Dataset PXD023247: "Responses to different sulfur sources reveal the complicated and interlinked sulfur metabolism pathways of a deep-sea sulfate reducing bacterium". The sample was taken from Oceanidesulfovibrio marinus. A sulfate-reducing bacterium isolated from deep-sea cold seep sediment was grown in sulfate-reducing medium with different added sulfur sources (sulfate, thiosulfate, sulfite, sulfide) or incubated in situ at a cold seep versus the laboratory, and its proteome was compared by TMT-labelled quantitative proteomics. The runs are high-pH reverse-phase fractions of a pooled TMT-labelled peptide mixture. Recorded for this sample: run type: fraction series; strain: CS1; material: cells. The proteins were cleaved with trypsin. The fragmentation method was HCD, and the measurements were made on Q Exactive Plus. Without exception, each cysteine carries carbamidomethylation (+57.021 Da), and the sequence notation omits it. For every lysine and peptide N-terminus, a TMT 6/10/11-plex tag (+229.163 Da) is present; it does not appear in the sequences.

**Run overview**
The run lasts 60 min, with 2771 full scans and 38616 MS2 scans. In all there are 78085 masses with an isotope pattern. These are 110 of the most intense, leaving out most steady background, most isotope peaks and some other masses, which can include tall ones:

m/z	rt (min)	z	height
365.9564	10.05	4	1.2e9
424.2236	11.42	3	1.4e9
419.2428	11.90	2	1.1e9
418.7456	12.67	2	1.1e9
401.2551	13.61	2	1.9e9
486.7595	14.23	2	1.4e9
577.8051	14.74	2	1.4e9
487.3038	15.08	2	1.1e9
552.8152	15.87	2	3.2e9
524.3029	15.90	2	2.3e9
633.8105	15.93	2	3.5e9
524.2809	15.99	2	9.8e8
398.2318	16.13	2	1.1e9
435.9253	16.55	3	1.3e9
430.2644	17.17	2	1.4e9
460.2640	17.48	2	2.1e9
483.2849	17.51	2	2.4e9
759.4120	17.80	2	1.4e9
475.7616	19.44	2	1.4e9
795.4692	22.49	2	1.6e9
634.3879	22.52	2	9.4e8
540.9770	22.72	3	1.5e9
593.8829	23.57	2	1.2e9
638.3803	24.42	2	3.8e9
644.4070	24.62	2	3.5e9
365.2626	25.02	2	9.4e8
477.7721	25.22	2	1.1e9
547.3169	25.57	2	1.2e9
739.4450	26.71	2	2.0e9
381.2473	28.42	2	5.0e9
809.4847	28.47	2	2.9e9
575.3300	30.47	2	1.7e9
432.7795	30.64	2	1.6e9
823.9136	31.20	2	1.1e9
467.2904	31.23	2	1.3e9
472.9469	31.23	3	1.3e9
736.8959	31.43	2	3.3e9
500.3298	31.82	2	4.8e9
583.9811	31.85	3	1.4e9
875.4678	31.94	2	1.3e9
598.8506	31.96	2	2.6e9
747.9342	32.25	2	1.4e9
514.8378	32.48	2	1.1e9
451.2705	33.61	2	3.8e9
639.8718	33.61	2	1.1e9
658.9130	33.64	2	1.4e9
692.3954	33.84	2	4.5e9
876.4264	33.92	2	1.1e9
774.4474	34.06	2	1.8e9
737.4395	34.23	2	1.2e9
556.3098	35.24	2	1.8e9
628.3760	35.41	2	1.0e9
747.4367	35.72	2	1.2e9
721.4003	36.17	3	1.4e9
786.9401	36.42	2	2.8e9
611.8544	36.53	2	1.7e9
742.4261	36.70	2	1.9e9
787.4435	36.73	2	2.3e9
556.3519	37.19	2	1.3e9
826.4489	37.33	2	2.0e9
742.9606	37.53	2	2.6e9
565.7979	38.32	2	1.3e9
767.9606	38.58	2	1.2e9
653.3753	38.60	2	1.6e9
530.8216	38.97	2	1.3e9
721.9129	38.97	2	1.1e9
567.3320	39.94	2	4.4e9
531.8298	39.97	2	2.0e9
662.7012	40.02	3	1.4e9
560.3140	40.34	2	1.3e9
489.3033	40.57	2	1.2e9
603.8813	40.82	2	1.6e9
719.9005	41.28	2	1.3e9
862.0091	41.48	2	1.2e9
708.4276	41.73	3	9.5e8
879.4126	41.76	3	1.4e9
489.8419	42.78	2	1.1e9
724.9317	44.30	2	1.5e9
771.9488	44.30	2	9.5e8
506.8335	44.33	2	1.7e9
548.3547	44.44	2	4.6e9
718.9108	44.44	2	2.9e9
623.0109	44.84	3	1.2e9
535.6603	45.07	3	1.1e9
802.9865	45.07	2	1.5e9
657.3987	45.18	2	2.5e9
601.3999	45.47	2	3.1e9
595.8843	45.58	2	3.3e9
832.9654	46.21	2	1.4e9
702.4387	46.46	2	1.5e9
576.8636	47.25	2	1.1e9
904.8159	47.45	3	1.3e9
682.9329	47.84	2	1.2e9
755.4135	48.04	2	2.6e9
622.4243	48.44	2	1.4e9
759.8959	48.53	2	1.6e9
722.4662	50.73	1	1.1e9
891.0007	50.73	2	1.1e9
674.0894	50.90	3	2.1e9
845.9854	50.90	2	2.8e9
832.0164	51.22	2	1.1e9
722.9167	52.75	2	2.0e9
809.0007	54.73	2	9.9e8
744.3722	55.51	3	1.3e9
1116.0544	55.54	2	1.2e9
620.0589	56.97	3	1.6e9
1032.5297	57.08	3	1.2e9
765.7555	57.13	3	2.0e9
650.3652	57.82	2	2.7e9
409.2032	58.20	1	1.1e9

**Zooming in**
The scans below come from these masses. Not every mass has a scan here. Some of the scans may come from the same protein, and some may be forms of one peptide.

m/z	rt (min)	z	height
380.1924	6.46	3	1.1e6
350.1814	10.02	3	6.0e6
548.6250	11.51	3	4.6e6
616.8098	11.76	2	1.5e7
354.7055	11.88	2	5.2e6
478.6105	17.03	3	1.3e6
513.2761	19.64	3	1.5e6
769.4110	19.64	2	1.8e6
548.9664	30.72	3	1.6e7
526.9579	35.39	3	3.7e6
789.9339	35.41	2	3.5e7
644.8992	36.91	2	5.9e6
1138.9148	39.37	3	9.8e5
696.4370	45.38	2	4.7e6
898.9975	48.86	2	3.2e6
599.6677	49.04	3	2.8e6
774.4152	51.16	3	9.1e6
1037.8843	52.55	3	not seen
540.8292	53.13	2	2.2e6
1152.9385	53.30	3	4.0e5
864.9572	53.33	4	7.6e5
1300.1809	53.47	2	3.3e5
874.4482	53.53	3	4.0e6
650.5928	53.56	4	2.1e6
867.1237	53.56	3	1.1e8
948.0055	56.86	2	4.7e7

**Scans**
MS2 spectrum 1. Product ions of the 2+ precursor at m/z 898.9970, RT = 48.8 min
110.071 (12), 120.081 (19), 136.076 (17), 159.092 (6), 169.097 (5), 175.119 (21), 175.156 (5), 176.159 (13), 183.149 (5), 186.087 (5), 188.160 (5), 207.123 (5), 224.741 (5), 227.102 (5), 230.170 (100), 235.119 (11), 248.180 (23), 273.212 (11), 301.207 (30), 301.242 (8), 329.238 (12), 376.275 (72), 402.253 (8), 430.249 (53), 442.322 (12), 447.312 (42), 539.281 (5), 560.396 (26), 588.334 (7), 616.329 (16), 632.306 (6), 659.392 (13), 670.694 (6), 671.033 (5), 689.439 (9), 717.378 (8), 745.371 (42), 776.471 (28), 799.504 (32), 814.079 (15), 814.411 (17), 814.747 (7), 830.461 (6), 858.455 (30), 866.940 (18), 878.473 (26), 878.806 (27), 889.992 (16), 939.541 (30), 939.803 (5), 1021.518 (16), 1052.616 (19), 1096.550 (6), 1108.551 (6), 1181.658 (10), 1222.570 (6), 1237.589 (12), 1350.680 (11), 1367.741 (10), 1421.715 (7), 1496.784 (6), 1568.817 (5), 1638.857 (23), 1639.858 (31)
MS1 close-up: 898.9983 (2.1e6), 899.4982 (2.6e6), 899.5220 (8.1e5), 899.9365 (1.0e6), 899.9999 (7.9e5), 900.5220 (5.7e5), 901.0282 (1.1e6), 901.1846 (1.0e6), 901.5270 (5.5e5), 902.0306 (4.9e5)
Matched peaks:
y1	376.275
y2	447.312
y3	560.396
y4	689.439
y5	776.471
y6	939.541
y7	1052.616
y8	1181.658
y9	1367.741
y10	1496.784
b1	301.207
b2	430.249
b3	616.329
b4	745.371
b5	858.455
b6	1021.518
b7	1108.551
b8	1237.589
b9	1350.680
b10	1421.715
a1	273.212
a2	402.253
a3	588.334
a4	717.378
a5	830.461
precursor-H2O++	889.992
imm. Y	136.076
imm. W	159.092
tag ion	230.170
Leading candidate: AEWEIYSELAK
P(correct): 99%

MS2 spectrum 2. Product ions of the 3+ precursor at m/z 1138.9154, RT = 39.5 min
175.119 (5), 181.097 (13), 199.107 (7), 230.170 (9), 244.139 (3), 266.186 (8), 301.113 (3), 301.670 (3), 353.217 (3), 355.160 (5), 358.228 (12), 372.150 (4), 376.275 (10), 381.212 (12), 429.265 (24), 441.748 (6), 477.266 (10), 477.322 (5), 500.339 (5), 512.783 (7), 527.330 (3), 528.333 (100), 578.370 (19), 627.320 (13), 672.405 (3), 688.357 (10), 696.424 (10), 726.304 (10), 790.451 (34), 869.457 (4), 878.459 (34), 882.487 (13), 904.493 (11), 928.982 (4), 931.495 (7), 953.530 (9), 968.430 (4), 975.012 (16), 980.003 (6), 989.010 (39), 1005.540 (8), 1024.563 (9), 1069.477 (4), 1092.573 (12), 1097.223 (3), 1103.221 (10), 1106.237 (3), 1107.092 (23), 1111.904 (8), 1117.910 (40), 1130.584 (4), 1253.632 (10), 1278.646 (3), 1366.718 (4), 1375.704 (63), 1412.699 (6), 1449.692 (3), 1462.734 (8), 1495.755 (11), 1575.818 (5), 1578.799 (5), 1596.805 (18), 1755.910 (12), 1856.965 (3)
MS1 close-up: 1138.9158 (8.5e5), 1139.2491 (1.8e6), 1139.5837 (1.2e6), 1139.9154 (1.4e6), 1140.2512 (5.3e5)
Matched peaks: -
Leading candidate: not identified

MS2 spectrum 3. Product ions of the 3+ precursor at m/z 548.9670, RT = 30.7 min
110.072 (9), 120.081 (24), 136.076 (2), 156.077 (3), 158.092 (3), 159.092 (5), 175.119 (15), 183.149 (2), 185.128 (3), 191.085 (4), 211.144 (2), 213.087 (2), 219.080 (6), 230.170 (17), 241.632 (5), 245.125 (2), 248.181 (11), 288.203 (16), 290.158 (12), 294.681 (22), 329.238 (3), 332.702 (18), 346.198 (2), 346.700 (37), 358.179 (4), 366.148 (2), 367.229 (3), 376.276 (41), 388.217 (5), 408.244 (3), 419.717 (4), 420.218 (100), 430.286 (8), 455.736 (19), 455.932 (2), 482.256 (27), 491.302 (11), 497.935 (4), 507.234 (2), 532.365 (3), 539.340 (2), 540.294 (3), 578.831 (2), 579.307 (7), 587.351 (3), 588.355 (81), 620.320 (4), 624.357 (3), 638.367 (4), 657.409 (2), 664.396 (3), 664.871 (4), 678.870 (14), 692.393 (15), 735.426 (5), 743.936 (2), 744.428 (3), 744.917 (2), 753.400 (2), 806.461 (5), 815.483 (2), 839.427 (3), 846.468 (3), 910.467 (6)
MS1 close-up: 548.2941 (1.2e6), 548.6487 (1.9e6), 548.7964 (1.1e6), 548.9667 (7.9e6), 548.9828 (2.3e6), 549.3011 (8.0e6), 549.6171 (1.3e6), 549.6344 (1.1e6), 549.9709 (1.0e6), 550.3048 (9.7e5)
Matched peaks:
y1	376.276
y2	491.302
y3	588.355
y3++	294.681
y4	735.426
y5	806.461
b1	367.229
b2	482.256
b2++	241.632
b3	579.307
b3++	290.158
b4	692.393
b4++	346.700
b5	839.427
b5++	420.218
b6	910.467
b6++	455.736
b6-CH4SO	846.468
a4	664.396
int. PL-CO	183.149
int. M[Oxidation]A-CO	191.085
int. PL	211.144
int. DP	213.087
int. M[Oxidation]A	219.080
int. PLM[Oxidation]	358.179
int. M[Oxidation]AF	366.148
imm. H	110.072
imm. F	120.081
tag ion	230.170
Leading candidate: HDPLM[Oxidation]AFPDK
P(correct): 99%

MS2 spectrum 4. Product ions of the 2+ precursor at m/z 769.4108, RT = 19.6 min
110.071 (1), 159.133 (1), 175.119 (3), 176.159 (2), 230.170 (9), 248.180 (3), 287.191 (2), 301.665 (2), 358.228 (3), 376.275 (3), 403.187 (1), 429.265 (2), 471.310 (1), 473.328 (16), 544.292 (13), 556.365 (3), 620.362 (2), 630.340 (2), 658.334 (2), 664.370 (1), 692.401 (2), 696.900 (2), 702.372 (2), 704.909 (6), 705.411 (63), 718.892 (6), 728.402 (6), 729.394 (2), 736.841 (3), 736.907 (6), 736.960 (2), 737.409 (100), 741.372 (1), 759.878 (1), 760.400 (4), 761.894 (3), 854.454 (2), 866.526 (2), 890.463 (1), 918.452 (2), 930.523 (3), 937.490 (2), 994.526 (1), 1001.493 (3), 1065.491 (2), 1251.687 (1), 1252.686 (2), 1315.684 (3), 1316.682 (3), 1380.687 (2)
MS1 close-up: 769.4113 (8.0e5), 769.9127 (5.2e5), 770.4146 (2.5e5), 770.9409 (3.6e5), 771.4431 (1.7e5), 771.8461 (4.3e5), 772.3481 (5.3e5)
Matched peaks:
y1	376.275
y2	473.328
y3	620.362
y6	994.526
b1	287.191
b2	358.228
b3	429.265
b4	544.292
b5	658.334
b7	918.452
b8	1065.491
y3-CH4SO	556.365
y6-CH4SO	930.523
b6-CH4SO	741.372
b7-CH4SO	854.454
b8-CH4SO	1001.493
a5	630.340
a7	890.463
precursor-CH4SO++	737.409
precursor-H2O++	760.400
tag ion	230.170
Leading candidate: GAADNM[Oxidation]LM[Oxidation]PK
P(correct): 99%

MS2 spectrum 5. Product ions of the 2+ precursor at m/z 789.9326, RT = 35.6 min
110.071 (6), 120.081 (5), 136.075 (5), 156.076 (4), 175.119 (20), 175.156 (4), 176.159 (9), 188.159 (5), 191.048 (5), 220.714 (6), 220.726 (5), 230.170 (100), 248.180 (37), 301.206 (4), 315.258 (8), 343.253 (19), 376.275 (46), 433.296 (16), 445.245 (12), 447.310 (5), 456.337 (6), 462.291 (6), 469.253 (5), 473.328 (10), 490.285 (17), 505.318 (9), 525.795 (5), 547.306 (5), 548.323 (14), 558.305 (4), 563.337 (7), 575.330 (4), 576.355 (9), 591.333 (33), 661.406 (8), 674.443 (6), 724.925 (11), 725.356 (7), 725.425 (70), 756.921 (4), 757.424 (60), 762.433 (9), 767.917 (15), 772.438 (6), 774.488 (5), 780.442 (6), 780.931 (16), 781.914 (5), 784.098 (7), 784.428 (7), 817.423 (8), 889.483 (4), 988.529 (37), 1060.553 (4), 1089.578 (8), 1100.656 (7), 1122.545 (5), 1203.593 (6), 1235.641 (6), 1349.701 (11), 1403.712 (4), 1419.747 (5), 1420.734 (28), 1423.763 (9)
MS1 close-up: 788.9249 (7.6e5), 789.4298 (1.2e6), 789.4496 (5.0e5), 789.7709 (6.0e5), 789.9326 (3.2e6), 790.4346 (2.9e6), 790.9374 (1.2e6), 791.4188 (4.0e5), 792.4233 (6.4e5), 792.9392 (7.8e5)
Matched peaks:
y1	376.275
y2	505.318
y3	576.355
y4	762.433
y6	988.529
y7	1089.578
b2	490.285
b3	591.333
b5	817.423
b8	1203.593
a2	462.291
a3	563.337
precursor-H2O++	780.931
imm. Y	136.075
tag ion	230.170
Leading candidate: PYTPEWAEK
P(correct): 99%

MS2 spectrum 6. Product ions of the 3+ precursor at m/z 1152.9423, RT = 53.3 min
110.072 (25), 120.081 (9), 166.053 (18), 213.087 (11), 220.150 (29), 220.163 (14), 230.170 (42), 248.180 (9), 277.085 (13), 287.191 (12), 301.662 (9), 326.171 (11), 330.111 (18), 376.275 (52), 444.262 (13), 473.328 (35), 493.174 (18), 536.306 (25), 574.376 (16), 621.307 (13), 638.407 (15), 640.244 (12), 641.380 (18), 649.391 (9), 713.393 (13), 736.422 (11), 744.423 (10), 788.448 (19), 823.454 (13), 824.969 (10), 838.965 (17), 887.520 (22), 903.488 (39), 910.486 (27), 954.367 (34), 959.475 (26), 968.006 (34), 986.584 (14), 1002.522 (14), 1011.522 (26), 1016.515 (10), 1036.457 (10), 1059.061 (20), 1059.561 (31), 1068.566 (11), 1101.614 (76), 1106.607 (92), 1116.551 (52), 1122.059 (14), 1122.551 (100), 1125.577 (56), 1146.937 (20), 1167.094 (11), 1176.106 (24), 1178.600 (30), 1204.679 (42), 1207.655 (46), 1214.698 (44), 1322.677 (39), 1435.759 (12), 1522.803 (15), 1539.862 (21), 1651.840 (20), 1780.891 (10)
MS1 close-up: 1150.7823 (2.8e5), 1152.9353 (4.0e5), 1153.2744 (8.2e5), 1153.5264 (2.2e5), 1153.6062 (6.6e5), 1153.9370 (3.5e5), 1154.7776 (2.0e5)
Matched peaks:
y1	376.275
y2	536.306
y3	649.391
y4	736.422
y5	823.454
y6	910.486
y8	1106.607
y9	1207.655
y10	1322.677
y11	1435.759
y12	1522.803
y13	1651.840
y14	1780.891
y15++	959.475
y18++	1122.059
y19++	1178.600
b1	287.191
b5	641.380
b6	788.448
b7	887.520
b8	986.584
b9	1101.614
b10	1214.698
b13	1539.862
b14++	838.965
b15++	903.488
b16++	968.006
b17++	1011.522
b19++	1125.577
b20++	1176.106
b17-H2O++	1002.522
b18-H2O++	1059.061
b20-H2O++	1167.094
precursor-H2O+++	1146.937
int. DLP	326.171
imm. H	110.072
imm. F	120.081
tag ion	230.170
b18-H2O++ 13C	1059.561
Leading candidate: GPGTVFVVDLPLDHEESIDTPVSSSICK
P(correct): 99%

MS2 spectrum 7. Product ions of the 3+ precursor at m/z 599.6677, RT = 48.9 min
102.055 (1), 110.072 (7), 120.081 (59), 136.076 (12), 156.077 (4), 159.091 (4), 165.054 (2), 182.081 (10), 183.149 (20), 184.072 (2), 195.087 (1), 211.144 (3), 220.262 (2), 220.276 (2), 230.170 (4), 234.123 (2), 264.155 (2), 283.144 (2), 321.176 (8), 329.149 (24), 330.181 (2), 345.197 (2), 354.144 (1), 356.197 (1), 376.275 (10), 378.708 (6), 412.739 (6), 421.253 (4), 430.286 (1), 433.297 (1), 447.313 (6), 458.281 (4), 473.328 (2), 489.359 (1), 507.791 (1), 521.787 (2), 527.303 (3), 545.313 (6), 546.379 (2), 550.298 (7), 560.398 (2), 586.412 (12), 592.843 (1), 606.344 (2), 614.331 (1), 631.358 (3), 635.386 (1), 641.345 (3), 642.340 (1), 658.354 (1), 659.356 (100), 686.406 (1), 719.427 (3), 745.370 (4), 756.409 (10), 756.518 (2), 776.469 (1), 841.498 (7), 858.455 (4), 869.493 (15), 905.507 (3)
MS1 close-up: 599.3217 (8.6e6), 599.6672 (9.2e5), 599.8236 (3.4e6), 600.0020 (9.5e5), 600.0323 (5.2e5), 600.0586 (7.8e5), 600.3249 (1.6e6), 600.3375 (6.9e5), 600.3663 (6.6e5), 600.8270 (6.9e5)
Same neutral mass as scan 1, at another charge and at about the same time. The peaks in common include scan 1's b4, b5, y1, y2, y3 and y5.
Matched peaks:
y1	376.275
y2	447.313
y3	560.398
y5	776.469
b4	745.370
b5	858.455
y2-NH3	430.286
imm. E	102.055
imm. Y	136.076
imm. W	159.091
tag ion	230.170
Leading candidate: AEWEIYSELAK
P(correct): 90%

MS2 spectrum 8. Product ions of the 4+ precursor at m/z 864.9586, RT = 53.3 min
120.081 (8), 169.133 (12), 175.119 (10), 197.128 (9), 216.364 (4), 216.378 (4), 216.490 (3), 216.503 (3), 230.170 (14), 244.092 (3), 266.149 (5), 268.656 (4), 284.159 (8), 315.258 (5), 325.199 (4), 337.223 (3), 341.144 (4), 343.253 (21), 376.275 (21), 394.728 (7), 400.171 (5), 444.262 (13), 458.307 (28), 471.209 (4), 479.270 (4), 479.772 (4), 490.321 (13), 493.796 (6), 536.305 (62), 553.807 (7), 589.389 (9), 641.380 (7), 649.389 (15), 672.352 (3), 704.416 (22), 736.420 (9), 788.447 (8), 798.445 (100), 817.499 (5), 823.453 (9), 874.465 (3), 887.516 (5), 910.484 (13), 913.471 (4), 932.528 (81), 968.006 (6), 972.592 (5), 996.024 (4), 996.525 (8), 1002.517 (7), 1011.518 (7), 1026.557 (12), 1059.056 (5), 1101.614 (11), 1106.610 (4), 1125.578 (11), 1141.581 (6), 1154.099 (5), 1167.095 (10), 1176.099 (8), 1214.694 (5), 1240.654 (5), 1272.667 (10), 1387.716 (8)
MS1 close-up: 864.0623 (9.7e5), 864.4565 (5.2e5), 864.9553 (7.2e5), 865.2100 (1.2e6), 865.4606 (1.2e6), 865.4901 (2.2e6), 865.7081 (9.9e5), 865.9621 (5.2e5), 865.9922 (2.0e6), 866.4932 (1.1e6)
Same neutral mass as scan 6, at another charge and at about the same time. Shared peaks include that scan's b20++, y1, y2, y3, y4, y5, y6 and y8.
Matched peaks:
y1	376.275
y2	536.305
y2++	268.656
y3	649.389
y3++	325.199
y4	736.420
y5	823.453
y6	910.484
y8	1106.610
y8++	553.807
b5	641.380
b6	788.447
b7	887.516
b9	1101.614
b10	1214.694
b16++	968.006
b17++	1011.518
b19++	1125.578
b20++	1176.099
b17-H2O++	1002.517
b18-H2O++	1059.056
b20-H2O++	1167.095
int. PVS-H2O	266.149
int. PVS	284.159
imm. F	120.081
tag ion	230.170
Leading candidate: GPGTVFVVDLPLDHEESIDTPVSSSICK
P(correct): 99%
Likely co-fragmented peptide: LFVDIDPQDAVIR (2+), giving y1 175.119, y4 458.307, b2 490.321, b3 589.389, b4 704.416, y7 798.445, b5 817.499, y8 913.471, b6 932.528, y9 1026.557, y10 1141.581, y11 1240.654, b9 1272.667, y12 1387.716

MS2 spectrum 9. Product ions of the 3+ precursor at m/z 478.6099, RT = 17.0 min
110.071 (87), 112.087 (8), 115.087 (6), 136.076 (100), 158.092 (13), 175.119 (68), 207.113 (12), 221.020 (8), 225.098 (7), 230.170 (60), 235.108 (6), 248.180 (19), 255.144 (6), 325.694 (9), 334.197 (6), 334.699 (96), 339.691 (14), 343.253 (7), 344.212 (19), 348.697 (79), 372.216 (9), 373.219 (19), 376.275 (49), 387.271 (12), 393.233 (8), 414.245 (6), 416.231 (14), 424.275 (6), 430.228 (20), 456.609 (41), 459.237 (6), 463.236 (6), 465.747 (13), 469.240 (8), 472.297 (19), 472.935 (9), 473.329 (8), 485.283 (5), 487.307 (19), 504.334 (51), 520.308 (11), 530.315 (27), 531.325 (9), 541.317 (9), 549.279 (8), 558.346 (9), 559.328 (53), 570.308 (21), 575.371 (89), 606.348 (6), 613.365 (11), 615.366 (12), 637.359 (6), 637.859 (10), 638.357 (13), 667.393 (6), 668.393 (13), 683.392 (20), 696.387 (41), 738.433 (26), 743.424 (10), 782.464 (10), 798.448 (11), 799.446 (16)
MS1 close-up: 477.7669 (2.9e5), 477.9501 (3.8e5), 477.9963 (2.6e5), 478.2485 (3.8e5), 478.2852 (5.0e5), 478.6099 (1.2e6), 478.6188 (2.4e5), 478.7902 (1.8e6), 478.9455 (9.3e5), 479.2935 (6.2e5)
Matched peaks:
y1	376.275
y2	504.334
y3	575.371
y4	738.433
b1	343.253
b2	472.297
b3	559.328
b4	696.387
b4++	348.697
b5++	430.228
b6++	465.747
y2-NH3	487.307
y3-NH3	558.346
b3-H2O	541.317
b4-H2O++	339.691
a4	668.393
precursor-NH3+++	472.935
int. YA-CO	207.113
int. SH	225.098
int. YA	235.108
imm. H	110.071
imm. Y	136.076
tag ion	230.170
Leading candidate: LESHYAQK
P(correct): 99%

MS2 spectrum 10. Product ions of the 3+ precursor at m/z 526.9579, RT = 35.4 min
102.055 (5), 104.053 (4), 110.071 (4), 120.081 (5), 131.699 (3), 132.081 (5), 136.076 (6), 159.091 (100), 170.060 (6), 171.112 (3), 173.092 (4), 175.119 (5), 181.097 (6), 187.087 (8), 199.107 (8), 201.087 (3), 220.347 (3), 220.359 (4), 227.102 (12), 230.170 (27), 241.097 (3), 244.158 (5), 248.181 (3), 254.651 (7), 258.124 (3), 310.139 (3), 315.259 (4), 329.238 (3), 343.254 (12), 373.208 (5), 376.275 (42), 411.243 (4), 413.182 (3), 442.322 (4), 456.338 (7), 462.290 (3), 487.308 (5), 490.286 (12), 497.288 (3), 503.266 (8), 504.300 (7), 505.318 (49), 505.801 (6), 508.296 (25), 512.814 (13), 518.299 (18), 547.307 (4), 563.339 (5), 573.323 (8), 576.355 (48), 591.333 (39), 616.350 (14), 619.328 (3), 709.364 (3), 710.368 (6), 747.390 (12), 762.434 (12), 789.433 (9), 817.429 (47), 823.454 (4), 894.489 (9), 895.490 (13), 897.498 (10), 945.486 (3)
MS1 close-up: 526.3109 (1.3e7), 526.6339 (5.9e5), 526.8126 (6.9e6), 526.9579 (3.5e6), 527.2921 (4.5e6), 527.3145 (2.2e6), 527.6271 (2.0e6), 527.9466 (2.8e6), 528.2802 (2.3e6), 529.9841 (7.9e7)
Same neutral mass as scan 5, at another charge and at about the same time. The peaks in common include scan 5's b2, b3, b5, y1, y2, y3 and y4.
Matched peaks:
y1	376.275
y2	505.318
y3	576.355
y4	762.434
b2	490.286
b3	591.333
b5	817.429
y2-H2O	487.308
y2-H2O++	244.158
y4-NH3++	373.208
b3-H2O	573.323
a2	462.290
a3	563.339
a5	789.433
int. TP-CO	171.112
int. AE-CO	173.092
int. TP-H2O	181.097
int. TP	199.107
int. AE	201.087
int. PE	227.102
int. WA	258.124
int. PEW	413.182
imm. E	102.055
imm. Y	136.076
imm. W	159.091
tag ion	230.170
Leading candidate: PYTPEWAEK
P(correct): 99%

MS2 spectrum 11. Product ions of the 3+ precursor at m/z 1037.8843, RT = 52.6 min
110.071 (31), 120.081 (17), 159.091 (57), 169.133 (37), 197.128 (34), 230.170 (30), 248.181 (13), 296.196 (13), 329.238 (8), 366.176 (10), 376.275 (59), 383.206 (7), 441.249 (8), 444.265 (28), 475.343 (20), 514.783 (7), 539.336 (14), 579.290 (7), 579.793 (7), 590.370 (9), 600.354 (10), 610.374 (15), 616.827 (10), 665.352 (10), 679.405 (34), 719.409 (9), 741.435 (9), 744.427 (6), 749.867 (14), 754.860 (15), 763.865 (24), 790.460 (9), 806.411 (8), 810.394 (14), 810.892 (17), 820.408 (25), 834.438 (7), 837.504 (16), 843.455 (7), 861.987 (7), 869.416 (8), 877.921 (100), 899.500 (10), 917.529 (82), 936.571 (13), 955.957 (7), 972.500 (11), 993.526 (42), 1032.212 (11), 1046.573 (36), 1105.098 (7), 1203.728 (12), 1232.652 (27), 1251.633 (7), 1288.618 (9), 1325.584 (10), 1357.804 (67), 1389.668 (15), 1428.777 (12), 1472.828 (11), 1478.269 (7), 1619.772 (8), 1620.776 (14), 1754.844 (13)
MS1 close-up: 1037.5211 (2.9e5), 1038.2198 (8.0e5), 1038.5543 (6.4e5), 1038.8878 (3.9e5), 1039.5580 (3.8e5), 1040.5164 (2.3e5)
Matched peaks:
y1	376.275
y2	539.336
y3	610.374
y5	837.504
y6	936.571
y9	1203.728
y11	1357.804
y11++	679.405
y12	1472.828
y14++	861.987
b1	329.238
b2	444.265
b4	600.354
b6	843.455
b7	972.500
b10	1288.618
b11	1389.668
b12++	763.865
b13++	820.408
b14	1754.844
b14++	877.921
b22++	1251.633
b12-H2O++	754.860
precursor-NH3+++	1032.212
int. HLD	366.176
imm. H	110.071
imm. W	159.091
tag ion	230.170
Leading candidate: VDGVGWEQGMTHLDPGPGLVNLAYK
P(correct): 99%

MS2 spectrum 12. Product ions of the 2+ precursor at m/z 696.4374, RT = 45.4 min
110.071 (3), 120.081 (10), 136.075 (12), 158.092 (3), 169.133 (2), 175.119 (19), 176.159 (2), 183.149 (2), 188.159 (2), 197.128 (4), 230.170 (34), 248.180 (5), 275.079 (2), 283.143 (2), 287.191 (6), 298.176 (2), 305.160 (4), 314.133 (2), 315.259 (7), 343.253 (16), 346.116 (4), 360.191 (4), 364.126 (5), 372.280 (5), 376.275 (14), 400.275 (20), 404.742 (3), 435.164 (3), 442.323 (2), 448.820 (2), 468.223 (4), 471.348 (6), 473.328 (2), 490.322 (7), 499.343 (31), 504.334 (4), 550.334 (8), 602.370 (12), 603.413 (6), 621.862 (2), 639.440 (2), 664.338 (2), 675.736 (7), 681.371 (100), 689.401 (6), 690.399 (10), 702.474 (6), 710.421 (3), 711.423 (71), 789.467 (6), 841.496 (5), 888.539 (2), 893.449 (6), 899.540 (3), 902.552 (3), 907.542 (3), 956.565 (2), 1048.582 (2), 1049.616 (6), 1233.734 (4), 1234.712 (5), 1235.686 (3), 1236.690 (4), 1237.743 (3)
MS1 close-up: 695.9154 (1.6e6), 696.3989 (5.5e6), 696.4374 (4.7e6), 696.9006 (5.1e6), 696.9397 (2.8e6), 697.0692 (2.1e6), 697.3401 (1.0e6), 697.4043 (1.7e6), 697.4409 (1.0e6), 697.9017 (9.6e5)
Matched peaks:
y1	376.275
y2	504.334
y4	690.399
y5	789.467
y6	902.552
y7	1049.616
b1	343.253
b2	490.322
b4	702.474
b6	888.539
a1	315.259
imm. F	120.081
tag ion	230.170
Leading candidate: LFLVGEQK
P(correct): 99%

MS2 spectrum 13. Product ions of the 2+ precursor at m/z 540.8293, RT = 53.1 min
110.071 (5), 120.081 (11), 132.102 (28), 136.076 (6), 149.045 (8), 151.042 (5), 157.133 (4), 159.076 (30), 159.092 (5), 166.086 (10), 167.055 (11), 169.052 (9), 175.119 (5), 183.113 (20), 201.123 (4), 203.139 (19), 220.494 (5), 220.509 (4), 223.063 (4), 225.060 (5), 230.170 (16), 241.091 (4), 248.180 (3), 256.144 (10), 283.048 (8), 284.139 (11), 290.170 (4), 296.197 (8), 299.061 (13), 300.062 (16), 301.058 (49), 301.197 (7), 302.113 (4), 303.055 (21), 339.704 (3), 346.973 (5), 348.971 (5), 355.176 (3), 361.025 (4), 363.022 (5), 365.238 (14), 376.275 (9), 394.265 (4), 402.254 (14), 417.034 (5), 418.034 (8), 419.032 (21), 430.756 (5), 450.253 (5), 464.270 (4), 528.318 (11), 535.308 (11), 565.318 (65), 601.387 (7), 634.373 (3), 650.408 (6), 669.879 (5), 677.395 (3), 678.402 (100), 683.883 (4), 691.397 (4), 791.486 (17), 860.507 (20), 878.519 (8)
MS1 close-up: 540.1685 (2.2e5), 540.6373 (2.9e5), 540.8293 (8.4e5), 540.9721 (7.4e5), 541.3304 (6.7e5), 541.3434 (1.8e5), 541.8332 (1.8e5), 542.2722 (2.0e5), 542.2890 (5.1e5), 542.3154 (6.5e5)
Matched peaks:
y1	132.102
y2	203.139
y3	290.170
b2	402.254
b3	565.318
b4	678.402
b5	791.486
b6	878.519
b6-H2O	860.507
a4	650.408
imm. Y	136.076
tag ion	230.170
Leading candidate: TAYLISAL
P(correct): 99%

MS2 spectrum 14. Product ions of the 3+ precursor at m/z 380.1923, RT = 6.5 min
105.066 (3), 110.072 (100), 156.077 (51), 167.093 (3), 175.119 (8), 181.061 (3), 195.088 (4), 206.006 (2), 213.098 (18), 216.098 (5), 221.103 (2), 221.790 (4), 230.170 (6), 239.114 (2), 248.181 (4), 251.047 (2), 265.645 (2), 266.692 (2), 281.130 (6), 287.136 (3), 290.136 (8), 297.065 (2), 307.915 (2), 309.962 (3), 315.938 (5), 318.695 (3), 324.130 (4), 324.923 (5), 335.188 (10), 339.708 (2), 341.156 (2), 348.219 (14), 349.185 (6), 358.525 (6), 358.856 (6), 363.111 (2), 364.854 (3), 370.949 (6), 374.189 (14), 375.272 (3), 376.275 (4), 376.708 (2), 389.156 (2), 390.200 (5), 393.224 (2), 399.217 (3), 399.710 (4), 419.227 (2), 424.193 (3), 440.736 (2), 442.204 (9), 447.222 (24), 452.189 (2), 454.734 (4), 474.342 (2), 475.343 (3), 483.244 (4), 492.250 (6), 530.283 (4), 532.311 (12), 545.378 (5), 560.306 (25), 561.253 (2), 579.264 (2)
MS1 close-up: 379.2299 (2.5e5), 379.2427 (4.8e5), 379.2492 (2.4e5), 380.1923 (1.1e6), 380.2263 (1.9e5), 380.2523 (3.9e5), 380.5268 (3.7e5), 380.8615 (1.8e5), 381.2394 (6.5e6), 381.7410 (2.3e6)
Matched peaks:
y1	156.077
y2	213.098
y3	341.156
y4	442.204
y5	579.264
y5++	290.136
b1	390.200
b2	447.222
b3	560.306
b4++	349.185
b5++	399.710
b7++	492.250
y2-H2O	195.088
y3-NH3	324.130
y4-H2O	424.193
y5-H2O	561.253
y5-H2O++	281.130
b6-H2O++	454.734
b7-H2O++	483.244
a2	419.227
a3	532.311
precursor-H2O+++	374.189
int. HT-H2O	221.103
int. HT	239.114
int. TQG	287.136
imm. H	110.072
tag ion	230.170
Leading candidate: CGLHTQGH
P(correct): 99%

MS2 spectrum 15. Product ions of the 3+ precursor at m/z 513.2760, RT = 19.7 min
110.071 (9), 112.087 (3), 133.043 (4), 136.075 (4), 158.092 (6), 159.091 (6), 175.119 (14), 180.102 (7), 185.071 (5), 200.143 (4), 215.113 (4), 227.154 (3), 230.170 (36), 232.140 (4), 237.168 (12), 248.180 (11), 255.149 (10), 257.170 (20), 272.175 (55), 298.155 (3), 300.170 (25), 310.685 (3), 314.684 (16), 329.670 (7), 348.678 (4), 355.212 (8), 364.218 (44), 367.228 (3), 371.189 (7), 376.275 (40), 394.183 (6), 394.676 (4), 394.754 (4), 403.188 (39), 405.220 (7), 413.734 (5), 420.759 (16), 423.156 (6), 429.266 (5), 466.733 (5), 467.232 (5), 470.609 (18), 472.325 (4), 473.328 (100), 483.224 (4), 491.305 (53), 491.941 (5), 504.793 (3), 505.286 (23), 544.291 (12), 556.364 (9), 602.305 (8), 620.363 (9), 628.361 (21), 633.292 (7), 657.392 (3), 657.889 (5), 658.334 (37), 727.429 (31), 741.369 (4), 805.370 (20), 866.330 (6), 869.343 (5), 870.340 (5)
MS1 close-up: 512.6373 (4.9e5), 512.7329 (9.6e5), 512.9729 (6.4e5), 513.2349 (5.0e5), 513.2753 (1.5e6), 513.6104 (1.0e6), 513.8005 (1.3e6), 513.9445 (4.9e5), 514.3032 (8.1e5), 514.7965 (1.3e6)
The same neutral mass as scan 4, at another charge and at about the same time. Recurring here: scan 4's b3, b4, b5, y1, y2 and y3.
Matched peaks:
y1	376.275
y2	473.328
y2++	237.168
y3	620.363
y3++	310.685
y4++	367.228
b3	429.266
b4	544.291
b5	658.334
b6	805.370
y3-CH4SO	556.364
b6-CH4SO	741.369
precursor-CH4SO+++	491.941
tag ion	230.170
Leading candidate: GAADNM[Oxidation]LM[Oxidation]PK
P(correct): 99%

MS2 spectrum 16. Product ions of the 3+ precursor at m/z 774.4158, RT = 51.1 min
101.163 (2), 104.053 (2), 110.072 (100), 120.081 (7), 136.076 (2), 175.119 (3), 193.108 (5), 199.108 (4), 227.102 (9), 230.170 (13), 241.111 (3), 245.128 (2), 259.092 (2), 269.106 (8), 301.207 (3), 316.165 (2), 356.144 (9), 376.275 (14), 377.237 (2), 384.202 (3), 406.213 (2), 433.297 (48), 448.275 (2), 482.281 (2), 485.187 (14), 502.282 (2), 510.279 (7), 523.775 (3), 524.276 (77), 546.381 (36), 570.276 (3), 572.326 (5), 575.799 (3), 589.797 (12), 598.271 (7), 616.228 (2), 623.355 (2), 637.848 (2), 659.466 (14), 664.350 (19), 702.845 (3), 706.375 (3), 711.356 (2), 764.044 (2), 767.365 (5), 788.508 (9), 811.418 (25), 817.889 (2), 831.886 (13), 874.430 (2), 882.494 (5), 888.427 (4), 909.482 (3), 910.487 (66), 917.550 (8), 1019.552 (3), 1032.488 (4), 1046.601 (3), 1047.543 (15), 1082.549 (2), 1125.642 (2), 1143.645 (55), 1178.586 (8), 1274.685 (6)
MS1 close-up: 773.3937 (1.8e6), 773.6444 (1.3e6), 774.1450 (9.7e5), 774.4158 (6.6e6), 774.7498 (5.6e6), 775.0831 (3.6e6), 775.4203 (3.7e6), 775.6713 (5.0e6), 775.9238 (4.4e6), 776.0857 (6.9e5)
Matched peaks:
y1	376.275
y2	433.297
y3	546.381
y4	659.466
y5	788.508
y6	917.550
y7	1046.601
y8	1143.645
y8++	572.326
y9	1274.685
y9++	637.848
y10++	706.375
b1	301.207
b2	448.275
b4	664.350
b5	811.418
b6	910.487
b7	1047.543
b7++	524.276
b8	1178.586
b8++	589.797
b10++	702.845
b11++	767.365
b12++	831.886
b13++	888.427
y8-H2O	1125.642
a6	882.494
a7	1019.552
int. PE-CO	199.108
int. PE	227.102
int. HM-CO	241.111
int. EE	259.092
int. HM	269.106
int. PEE	356.144
int. FVH	384.202
int. PEEE	485.187
int. PEEEI	598.271
int. PEEEII	711.356
imm. M	104.053
imm. H	110.072
imm. F	120.081
tag ion	230.170
Leading candidate: AFTDFVHMPEEEIIGK
P(correct): 99%

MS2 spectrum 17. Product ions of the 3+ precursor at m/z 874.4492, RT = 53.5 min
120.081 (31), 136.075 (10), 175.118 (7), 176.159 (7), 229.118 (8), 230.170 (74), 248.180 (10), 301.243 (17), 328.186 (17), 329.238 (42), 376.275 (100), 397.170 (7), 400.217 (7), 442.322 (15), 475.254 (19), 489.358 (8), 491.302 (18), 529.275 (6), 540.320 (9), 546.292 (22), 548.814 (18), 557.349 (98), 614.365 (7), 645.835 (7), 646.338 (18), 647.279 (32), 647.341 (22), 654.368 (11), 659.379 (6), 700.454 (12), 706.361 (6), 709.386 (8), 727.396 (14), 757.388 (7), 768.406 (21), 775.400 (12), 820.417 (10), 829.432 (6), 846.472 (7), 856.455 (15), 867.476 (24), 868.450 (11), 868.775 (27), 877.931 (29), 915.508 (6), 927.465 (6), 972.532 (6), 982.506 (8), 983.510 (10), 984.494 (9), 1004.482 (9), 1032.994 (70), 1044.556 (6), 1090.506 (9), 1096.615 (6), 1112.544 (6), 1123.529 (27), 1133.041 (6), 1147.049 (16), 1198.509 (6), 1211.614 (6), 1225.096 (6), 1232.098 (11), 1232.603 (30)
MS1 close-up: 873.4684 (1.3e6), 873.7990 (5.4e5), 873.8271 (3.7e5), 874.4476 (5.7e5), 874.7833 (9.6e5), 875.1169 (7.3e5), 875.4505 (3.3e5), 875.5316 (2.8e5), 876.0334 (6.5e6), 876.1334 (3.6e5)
Matched peaks:
y1	376.275
y2	491.302
y3	654.368
y4	768.406
y5	867.476
y6	982.506
y8	1232.603
y16++	1004.482
y17++	1032.994
y18++	1090.506
y19++	1147.049
b1	329.238
b2	442.322
b3	557.349
b4	614.365
b7	915.508
b8	972.532
a1	301.243
precursor-H2O+++	868.450
precursor-NH3+++	868.775
int. ID	229.118
imm. F	120.081
imm. Y	136.075
tag ion	230.170
Leading candidate: VIDGPFGGFNGVVEDVNYDK with a sodium ion in place of a proton (+21.982 Da) (unlocalised)
P(correct): 90%

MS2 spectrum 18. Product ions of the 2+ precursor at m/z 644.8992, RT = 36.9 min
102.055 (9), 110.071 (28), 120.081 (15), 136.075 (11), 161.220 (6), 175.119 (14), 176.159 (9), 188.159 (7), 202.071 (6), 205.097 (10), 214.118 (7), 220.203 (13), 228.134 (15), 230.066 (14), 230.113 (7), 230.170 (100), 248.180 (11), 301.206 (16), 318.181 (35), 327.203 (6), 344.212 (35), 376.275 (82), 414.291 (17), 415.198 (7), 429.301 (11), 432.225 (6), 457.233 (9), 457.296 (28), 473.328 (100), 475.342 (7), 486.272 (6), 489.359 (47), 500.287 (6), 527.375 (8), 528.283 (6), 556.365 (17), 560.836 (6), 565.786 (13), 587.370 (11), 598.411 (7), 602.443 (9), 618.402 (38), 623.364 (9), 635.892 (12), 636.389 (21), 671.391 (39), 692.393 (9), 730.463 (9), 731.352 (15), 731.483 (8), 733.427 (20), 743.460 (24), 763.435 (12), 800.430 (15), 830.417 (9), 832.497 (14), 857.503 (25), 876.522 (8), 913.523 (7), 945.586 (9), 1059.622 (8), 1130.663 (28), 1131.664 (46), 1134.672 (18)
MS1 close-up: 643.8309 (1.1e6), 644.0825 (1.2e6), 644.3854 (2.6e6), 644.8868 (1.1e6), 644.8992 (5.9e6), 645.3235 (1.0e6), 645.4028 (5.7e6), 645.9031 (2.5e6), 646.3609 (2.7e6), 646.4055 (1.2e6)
Matched peaks:
y1	376.275
y2	489.359
y3	618.402
y4	733.427
y5	832.497
y6	945.586
b1	344.212
b2	457.296
b3	556.365
b4	671.391
b5	800.430
b6	913.523
a2	429.301
precursor-H2O++	635.892
precursor-NH3++	636.389
imm. E	102.055
tag ion	230.170
Leading candidate: NLVDELK
P(correct): 99%
Likely co-fragmented peptide: AIIAAMNK (2+), giving b2 414.291, b3 527.375, b4 598.411, y4 692.393, y5 763.435, y6 876.522

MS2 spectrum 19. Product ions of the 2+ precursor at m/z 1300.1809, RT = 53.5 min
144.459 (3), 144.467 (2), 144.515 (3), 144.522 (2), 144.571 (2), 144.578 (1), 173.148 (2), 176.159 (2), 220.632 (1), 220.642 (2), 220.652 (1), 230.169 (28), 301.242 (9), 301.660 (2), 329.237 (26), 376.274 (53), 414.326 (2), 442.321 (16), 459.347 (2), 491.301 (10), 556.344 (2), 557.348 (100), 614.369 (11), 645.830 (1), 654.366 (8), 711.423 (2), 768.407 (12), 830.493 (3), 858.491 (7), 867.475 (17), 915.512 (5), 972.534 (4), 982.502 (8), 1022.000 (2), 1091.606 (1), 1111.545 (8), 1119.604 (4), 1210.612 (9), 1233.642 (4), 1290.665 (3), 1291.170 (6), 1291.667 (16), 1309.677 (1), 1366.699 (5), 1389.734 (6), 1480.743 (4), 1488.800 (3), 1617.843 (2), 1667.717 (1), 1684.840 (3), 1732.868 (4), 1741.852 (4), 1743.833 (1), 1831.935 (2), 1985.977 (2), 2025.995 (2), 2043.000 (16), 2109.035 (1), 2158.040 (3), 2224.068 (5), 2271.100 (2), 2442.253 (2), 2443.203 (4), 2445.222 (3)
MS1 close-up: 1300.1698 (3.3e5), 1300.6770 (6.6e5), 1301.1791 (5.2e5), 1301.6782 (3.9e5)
Against scan 17, this peptide measures about 21.98 Da lighter. The peaks in common include that scan's b7, b8, y1, y2, y3, y4, y5 and y6. Shifted by that mass, divided by the ion's charge: scan 17's y8 to 1210.612, y17++ to 1022.000.
Matched peaks:
y1	376.274
y2	491.301
y3	654.366
y4	768.407
y5	867.475
y6	982.502
y7	1111.545
y8	1210.612
y9	1309.677
y10	1366.699
y11	1480.743
y13	1684.840
y14	1741.852
y16	1985.977
y17	2043.000
y17++	1022.000
y18	2158.040
y19	2271.100
b1	329.237
b2	442.321
b3	557.348
b4	614.369
b5	711.423
b6	858.491
b7	915.512
b8	972.534
b9	1119.604
b10	1233.642
b11	1290.665
b12	1389.734
b13	1488.800
b14	1617.843
b15	1732.868
b16	1831.935
b18	2109.035
b19	2224.068
a1	301.242
a2	414.326
a6	830.493
a9	1091.606
precursor-H2O++	1291.170
precursor-NH3++	1291.667
tag ion	230.169
Leading candidate: VIDGPFGGFNGVVEDVNYDK
P(correct): 99%

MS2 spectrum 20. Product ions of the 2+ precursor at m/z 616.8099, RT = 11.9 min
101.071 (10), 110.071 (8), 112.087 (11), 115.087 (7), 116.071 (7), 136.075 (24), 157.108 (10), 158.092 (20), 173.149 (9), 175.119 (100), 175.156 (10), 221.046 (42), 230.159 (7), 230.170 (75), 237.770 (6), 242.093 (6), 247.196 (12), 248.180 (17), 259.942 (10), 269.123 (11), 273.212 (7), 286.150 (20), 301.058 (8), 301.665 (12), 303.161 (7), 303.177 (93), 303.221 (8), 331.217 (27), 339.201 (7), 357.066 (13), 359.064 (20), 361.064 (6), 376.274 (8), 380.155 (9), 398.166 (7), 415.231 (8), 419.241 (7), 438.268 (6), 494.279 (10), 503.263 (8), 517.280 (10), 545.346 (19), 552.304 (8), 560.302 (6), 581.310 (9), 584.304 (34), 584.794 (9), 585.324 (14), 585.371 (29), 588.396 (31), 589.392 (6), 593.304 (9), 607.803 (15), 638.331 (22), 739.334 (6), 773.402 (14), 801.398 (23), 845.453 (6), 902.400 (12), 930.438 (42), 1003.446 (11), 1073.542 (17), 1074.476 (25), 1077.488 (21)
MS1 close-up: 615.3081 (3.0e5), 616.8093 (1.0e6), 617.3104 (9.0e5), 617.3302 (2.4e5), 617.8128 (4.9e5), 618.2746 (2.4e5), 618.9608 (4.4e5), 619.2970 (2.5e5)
Matched peaks:
y1	175.119
y2	303.177
y6	739.334
y7	902.400
b1	331.217
b2	494.279
b3	581.310
b4	638.331
b5	801.398
b6	930.438
y1-H2O	157.108
y1-NH3	158.092
y2-NH3	286.150
a1	303.221
a5	773.402
precursor-H2O++	607.803
imm. Q	101.071
imm. R-NH3	112.087
imm. Y	136.075
tag ion	230.170
Leading candidate: TYSGYEQR
P(correct): 99%

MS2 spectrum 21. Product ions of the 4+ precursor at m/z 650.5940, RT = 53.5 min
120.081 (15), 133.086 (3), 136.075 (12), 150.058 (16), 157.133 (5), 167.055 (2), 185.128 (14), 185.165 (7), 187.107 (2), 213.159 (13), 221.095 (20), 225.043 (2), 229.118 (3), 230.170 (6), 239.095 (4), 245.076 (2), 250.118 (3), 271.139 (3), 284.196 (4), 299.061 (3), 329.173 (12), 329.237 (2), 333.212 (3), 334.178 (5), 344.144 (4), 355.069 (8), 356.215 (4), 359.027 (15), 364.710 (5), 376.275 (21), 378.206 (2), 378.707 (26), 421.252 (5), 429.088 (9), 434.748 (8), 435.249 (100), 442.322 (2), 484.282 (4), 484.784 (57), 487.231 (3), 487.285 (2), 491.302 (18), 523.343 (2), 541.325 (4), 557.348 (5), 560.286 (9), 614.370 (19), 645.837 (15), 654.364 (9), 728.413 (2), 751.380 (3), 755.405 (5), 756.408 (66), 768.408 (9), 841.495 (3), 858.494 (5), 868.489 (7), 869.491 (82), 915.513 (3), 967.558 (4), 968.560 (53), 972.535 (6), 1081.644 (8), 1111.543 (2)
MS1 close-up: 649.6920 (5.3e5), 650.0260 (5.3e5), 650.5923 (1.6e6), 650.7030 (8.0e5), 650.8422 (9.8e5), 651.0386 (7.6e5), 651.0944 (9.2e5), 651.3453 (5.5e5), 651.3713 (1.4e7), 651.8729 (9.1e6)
Same neutral mass as scan 19, in a different charge state and at about the same time. Shared peaks include scan 19's b6, b7, b8, y1, y2, y3, y4 and y7.
Matched peaks:
y1	376.275
y2	491.302
y3	654.364
y4	768.408
y7	1111.543
b1	329.237
b2	442.322
b3	557.348
b4	614.370
b6	858.494
b7	915.513
b8	972.535
y4-NH3	751.380
imm. F	120.081
imm. Y	136.075
tag ion	230.170
Leading candidate: VIDGPFGGFNGVVEDVNYDK
P(correct): 99%

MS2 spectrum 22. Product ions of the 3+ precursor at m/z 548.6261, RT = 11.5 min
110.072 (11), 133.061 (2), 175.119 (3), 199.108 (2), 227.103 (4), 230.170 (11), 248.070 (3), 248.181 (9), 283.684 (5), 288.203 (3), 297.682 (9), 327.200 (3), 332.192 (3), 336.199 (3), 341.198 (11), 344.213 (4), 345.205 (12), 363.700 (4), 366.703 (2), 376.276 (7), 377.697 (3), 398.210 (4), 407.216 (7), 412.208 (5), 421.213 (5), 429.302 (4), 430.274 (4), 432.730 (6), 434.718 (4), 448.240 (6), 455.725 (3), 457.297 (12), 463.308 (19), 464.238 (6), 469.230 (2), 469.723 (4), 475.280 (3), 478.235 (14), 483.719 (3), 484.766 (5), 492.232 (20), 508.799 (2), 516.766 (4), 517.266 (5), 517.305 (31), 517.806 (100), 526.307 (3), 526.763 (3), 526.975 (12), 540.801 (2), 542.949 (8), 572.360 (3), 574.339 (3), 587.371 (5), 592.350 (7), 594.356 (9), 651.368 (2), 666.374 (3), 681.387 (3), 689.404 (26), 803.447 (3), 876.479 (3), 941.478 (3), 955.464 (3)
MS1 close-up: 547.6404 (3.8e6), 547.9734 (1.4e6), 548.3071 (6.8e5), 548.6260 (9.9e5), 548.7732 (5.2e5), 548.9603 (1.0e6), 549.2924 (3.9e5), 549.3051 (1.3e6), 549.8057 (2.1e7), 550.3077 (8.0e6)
Matched peaks:
y1	376.276
y2	463.308
y3	592.350
y4	689.404
y4++	345.205
y5	803.447
b1	344.213
b2	457.297
b3	594.356
b3++	297.682
b4	681.387
b4++	341.198
b5++	421.213
b6	955.464
b6++	478.235
b7++	526.763
y3-H2O	574.339
y4-H2O++	336.199
b4-H2O++	332.192
b5-H2O++	412.208
b6-H2O++	469.230
b6-NH3++	469.723
a2	429.302
precursor-NH3+++	542.949
imm. H	110.072
tag ion	230.170
Leading candidate: NIHSCNPESK
P(correct): 99%

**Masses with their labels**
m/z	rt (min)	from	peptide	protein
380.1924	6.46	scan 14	CGLHTQGH	Thiosulfate reductase (A0ABX6NEI8)
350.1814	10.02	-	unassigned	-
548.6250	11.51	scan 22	NIHSCNPESK	Sulfotransferase (A0ABX6NE81)
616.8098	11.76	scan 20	TYSGYEQR	nusG
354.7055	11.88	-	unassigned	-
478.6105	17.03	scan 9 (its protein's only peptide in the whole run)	LESHYAQK	GIY-YIG nuclease family protein (A0ABX6NEX2) (rests on one peptide)
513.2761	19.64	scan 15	GAADNM[Oxidation]LM[Oxidation]PK	Thiosulfate reductase (A0ABX6NEI8)
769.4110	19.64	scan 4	GAADNM[Oxidation]LM[Oxidation]PK	Thiosulfate reductase (A0ABX6NEI8)
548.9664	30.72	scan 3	HDPLM[Oxidation]AFPDK	Thiosulfate reductase (A0ABX6NEI8)
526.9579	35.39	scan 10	PYTPEWAEK	Thiosulfate reductase (A0ABX6NEI8)
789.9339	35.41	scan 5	PYTPEWAEK	Thiosulfate reductase (A0ABX6NEI8)
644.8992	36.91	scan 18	NLVDELK	histidine kinase (A0ABX6NIR4)
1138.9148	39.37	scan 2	unassigned	-
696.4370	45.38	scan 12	LFLVGEQK	Sulfotransferase (A0ABX6NE81)
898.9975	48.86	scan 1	AEWEIYSELAK	Thiosulfate reductase (A0ABX6NEI8)
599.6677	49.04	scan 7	AEWEIYSELAK	Thiosulfate reductase (A0ABX6NEI8)
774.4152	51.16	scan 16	AFTDFVHMPEEEIIGK	histidine kinase (A0ABX6NIR4)
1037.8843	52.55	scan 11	VDGVGWEQGMTHLDPGPGLVNLAYK	Thiosulfate reductase (A0ABX6NEI8)
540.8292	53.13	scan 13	TAYLISAL	Thiosulfate reductase (A0ABX6NEI8)
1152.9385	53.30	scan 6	GPGTVFVVDLPLDHEESIDTPVSSSICK	histidine kinase (A0ABX6NIR4)
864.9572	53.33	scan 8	GPGTVFVVDLPLDHEESIDTPVSSSICK	histidine kinase (A0ABX6NIR4)
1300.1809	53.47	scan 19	VIDGPFGGFNGVVEDVNYDK	nusG
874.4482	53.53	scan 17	VIDGPFGGFNGVVEDVNYDK plus a sodium ion in place of a proton (+21.982 Da), site not determined	nusG
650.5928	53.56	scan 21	VIDGPFGGFNGVVEDVNYDK	nusG
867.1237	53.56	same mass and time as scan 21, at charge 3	VIDGPFGGFNGVVEDVNYDK	nusG
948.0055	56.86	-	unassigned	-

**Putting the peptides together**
- Scans 1, 3, 4, 5, 7, 10, 11, 13, 14 and 15: 7 peptides of Thiosulfate reductase (E8L03_06385, A0ABX6NEI8). These scans cover residues 258-266, 309-316, 355-379, 397-406, 474-484, 579-586 and 664-673 of its 699 residues.
- Scans 6, 8, 16 and 18: 3 peptides of histidine kinase (E8L03_16710, A0ABX6NIR4). These scans cover residues 92-98, 357-372 and 685-712 of its 728 residues.
- Scans 12 and 22: 2 peptides of Sulfotransferase (E8L03_05210, A0ABX6NE81). These scans cover residues 196-203 and 285-294 of its 498 residues.
- Scans 17, 19, 20 and 21: 2 peptides of Transcription termination/antitermination protein NusG (nusG, A0A6P1ZHB7). These scans cover residues 33-40 and 154-173 of its 199 residues.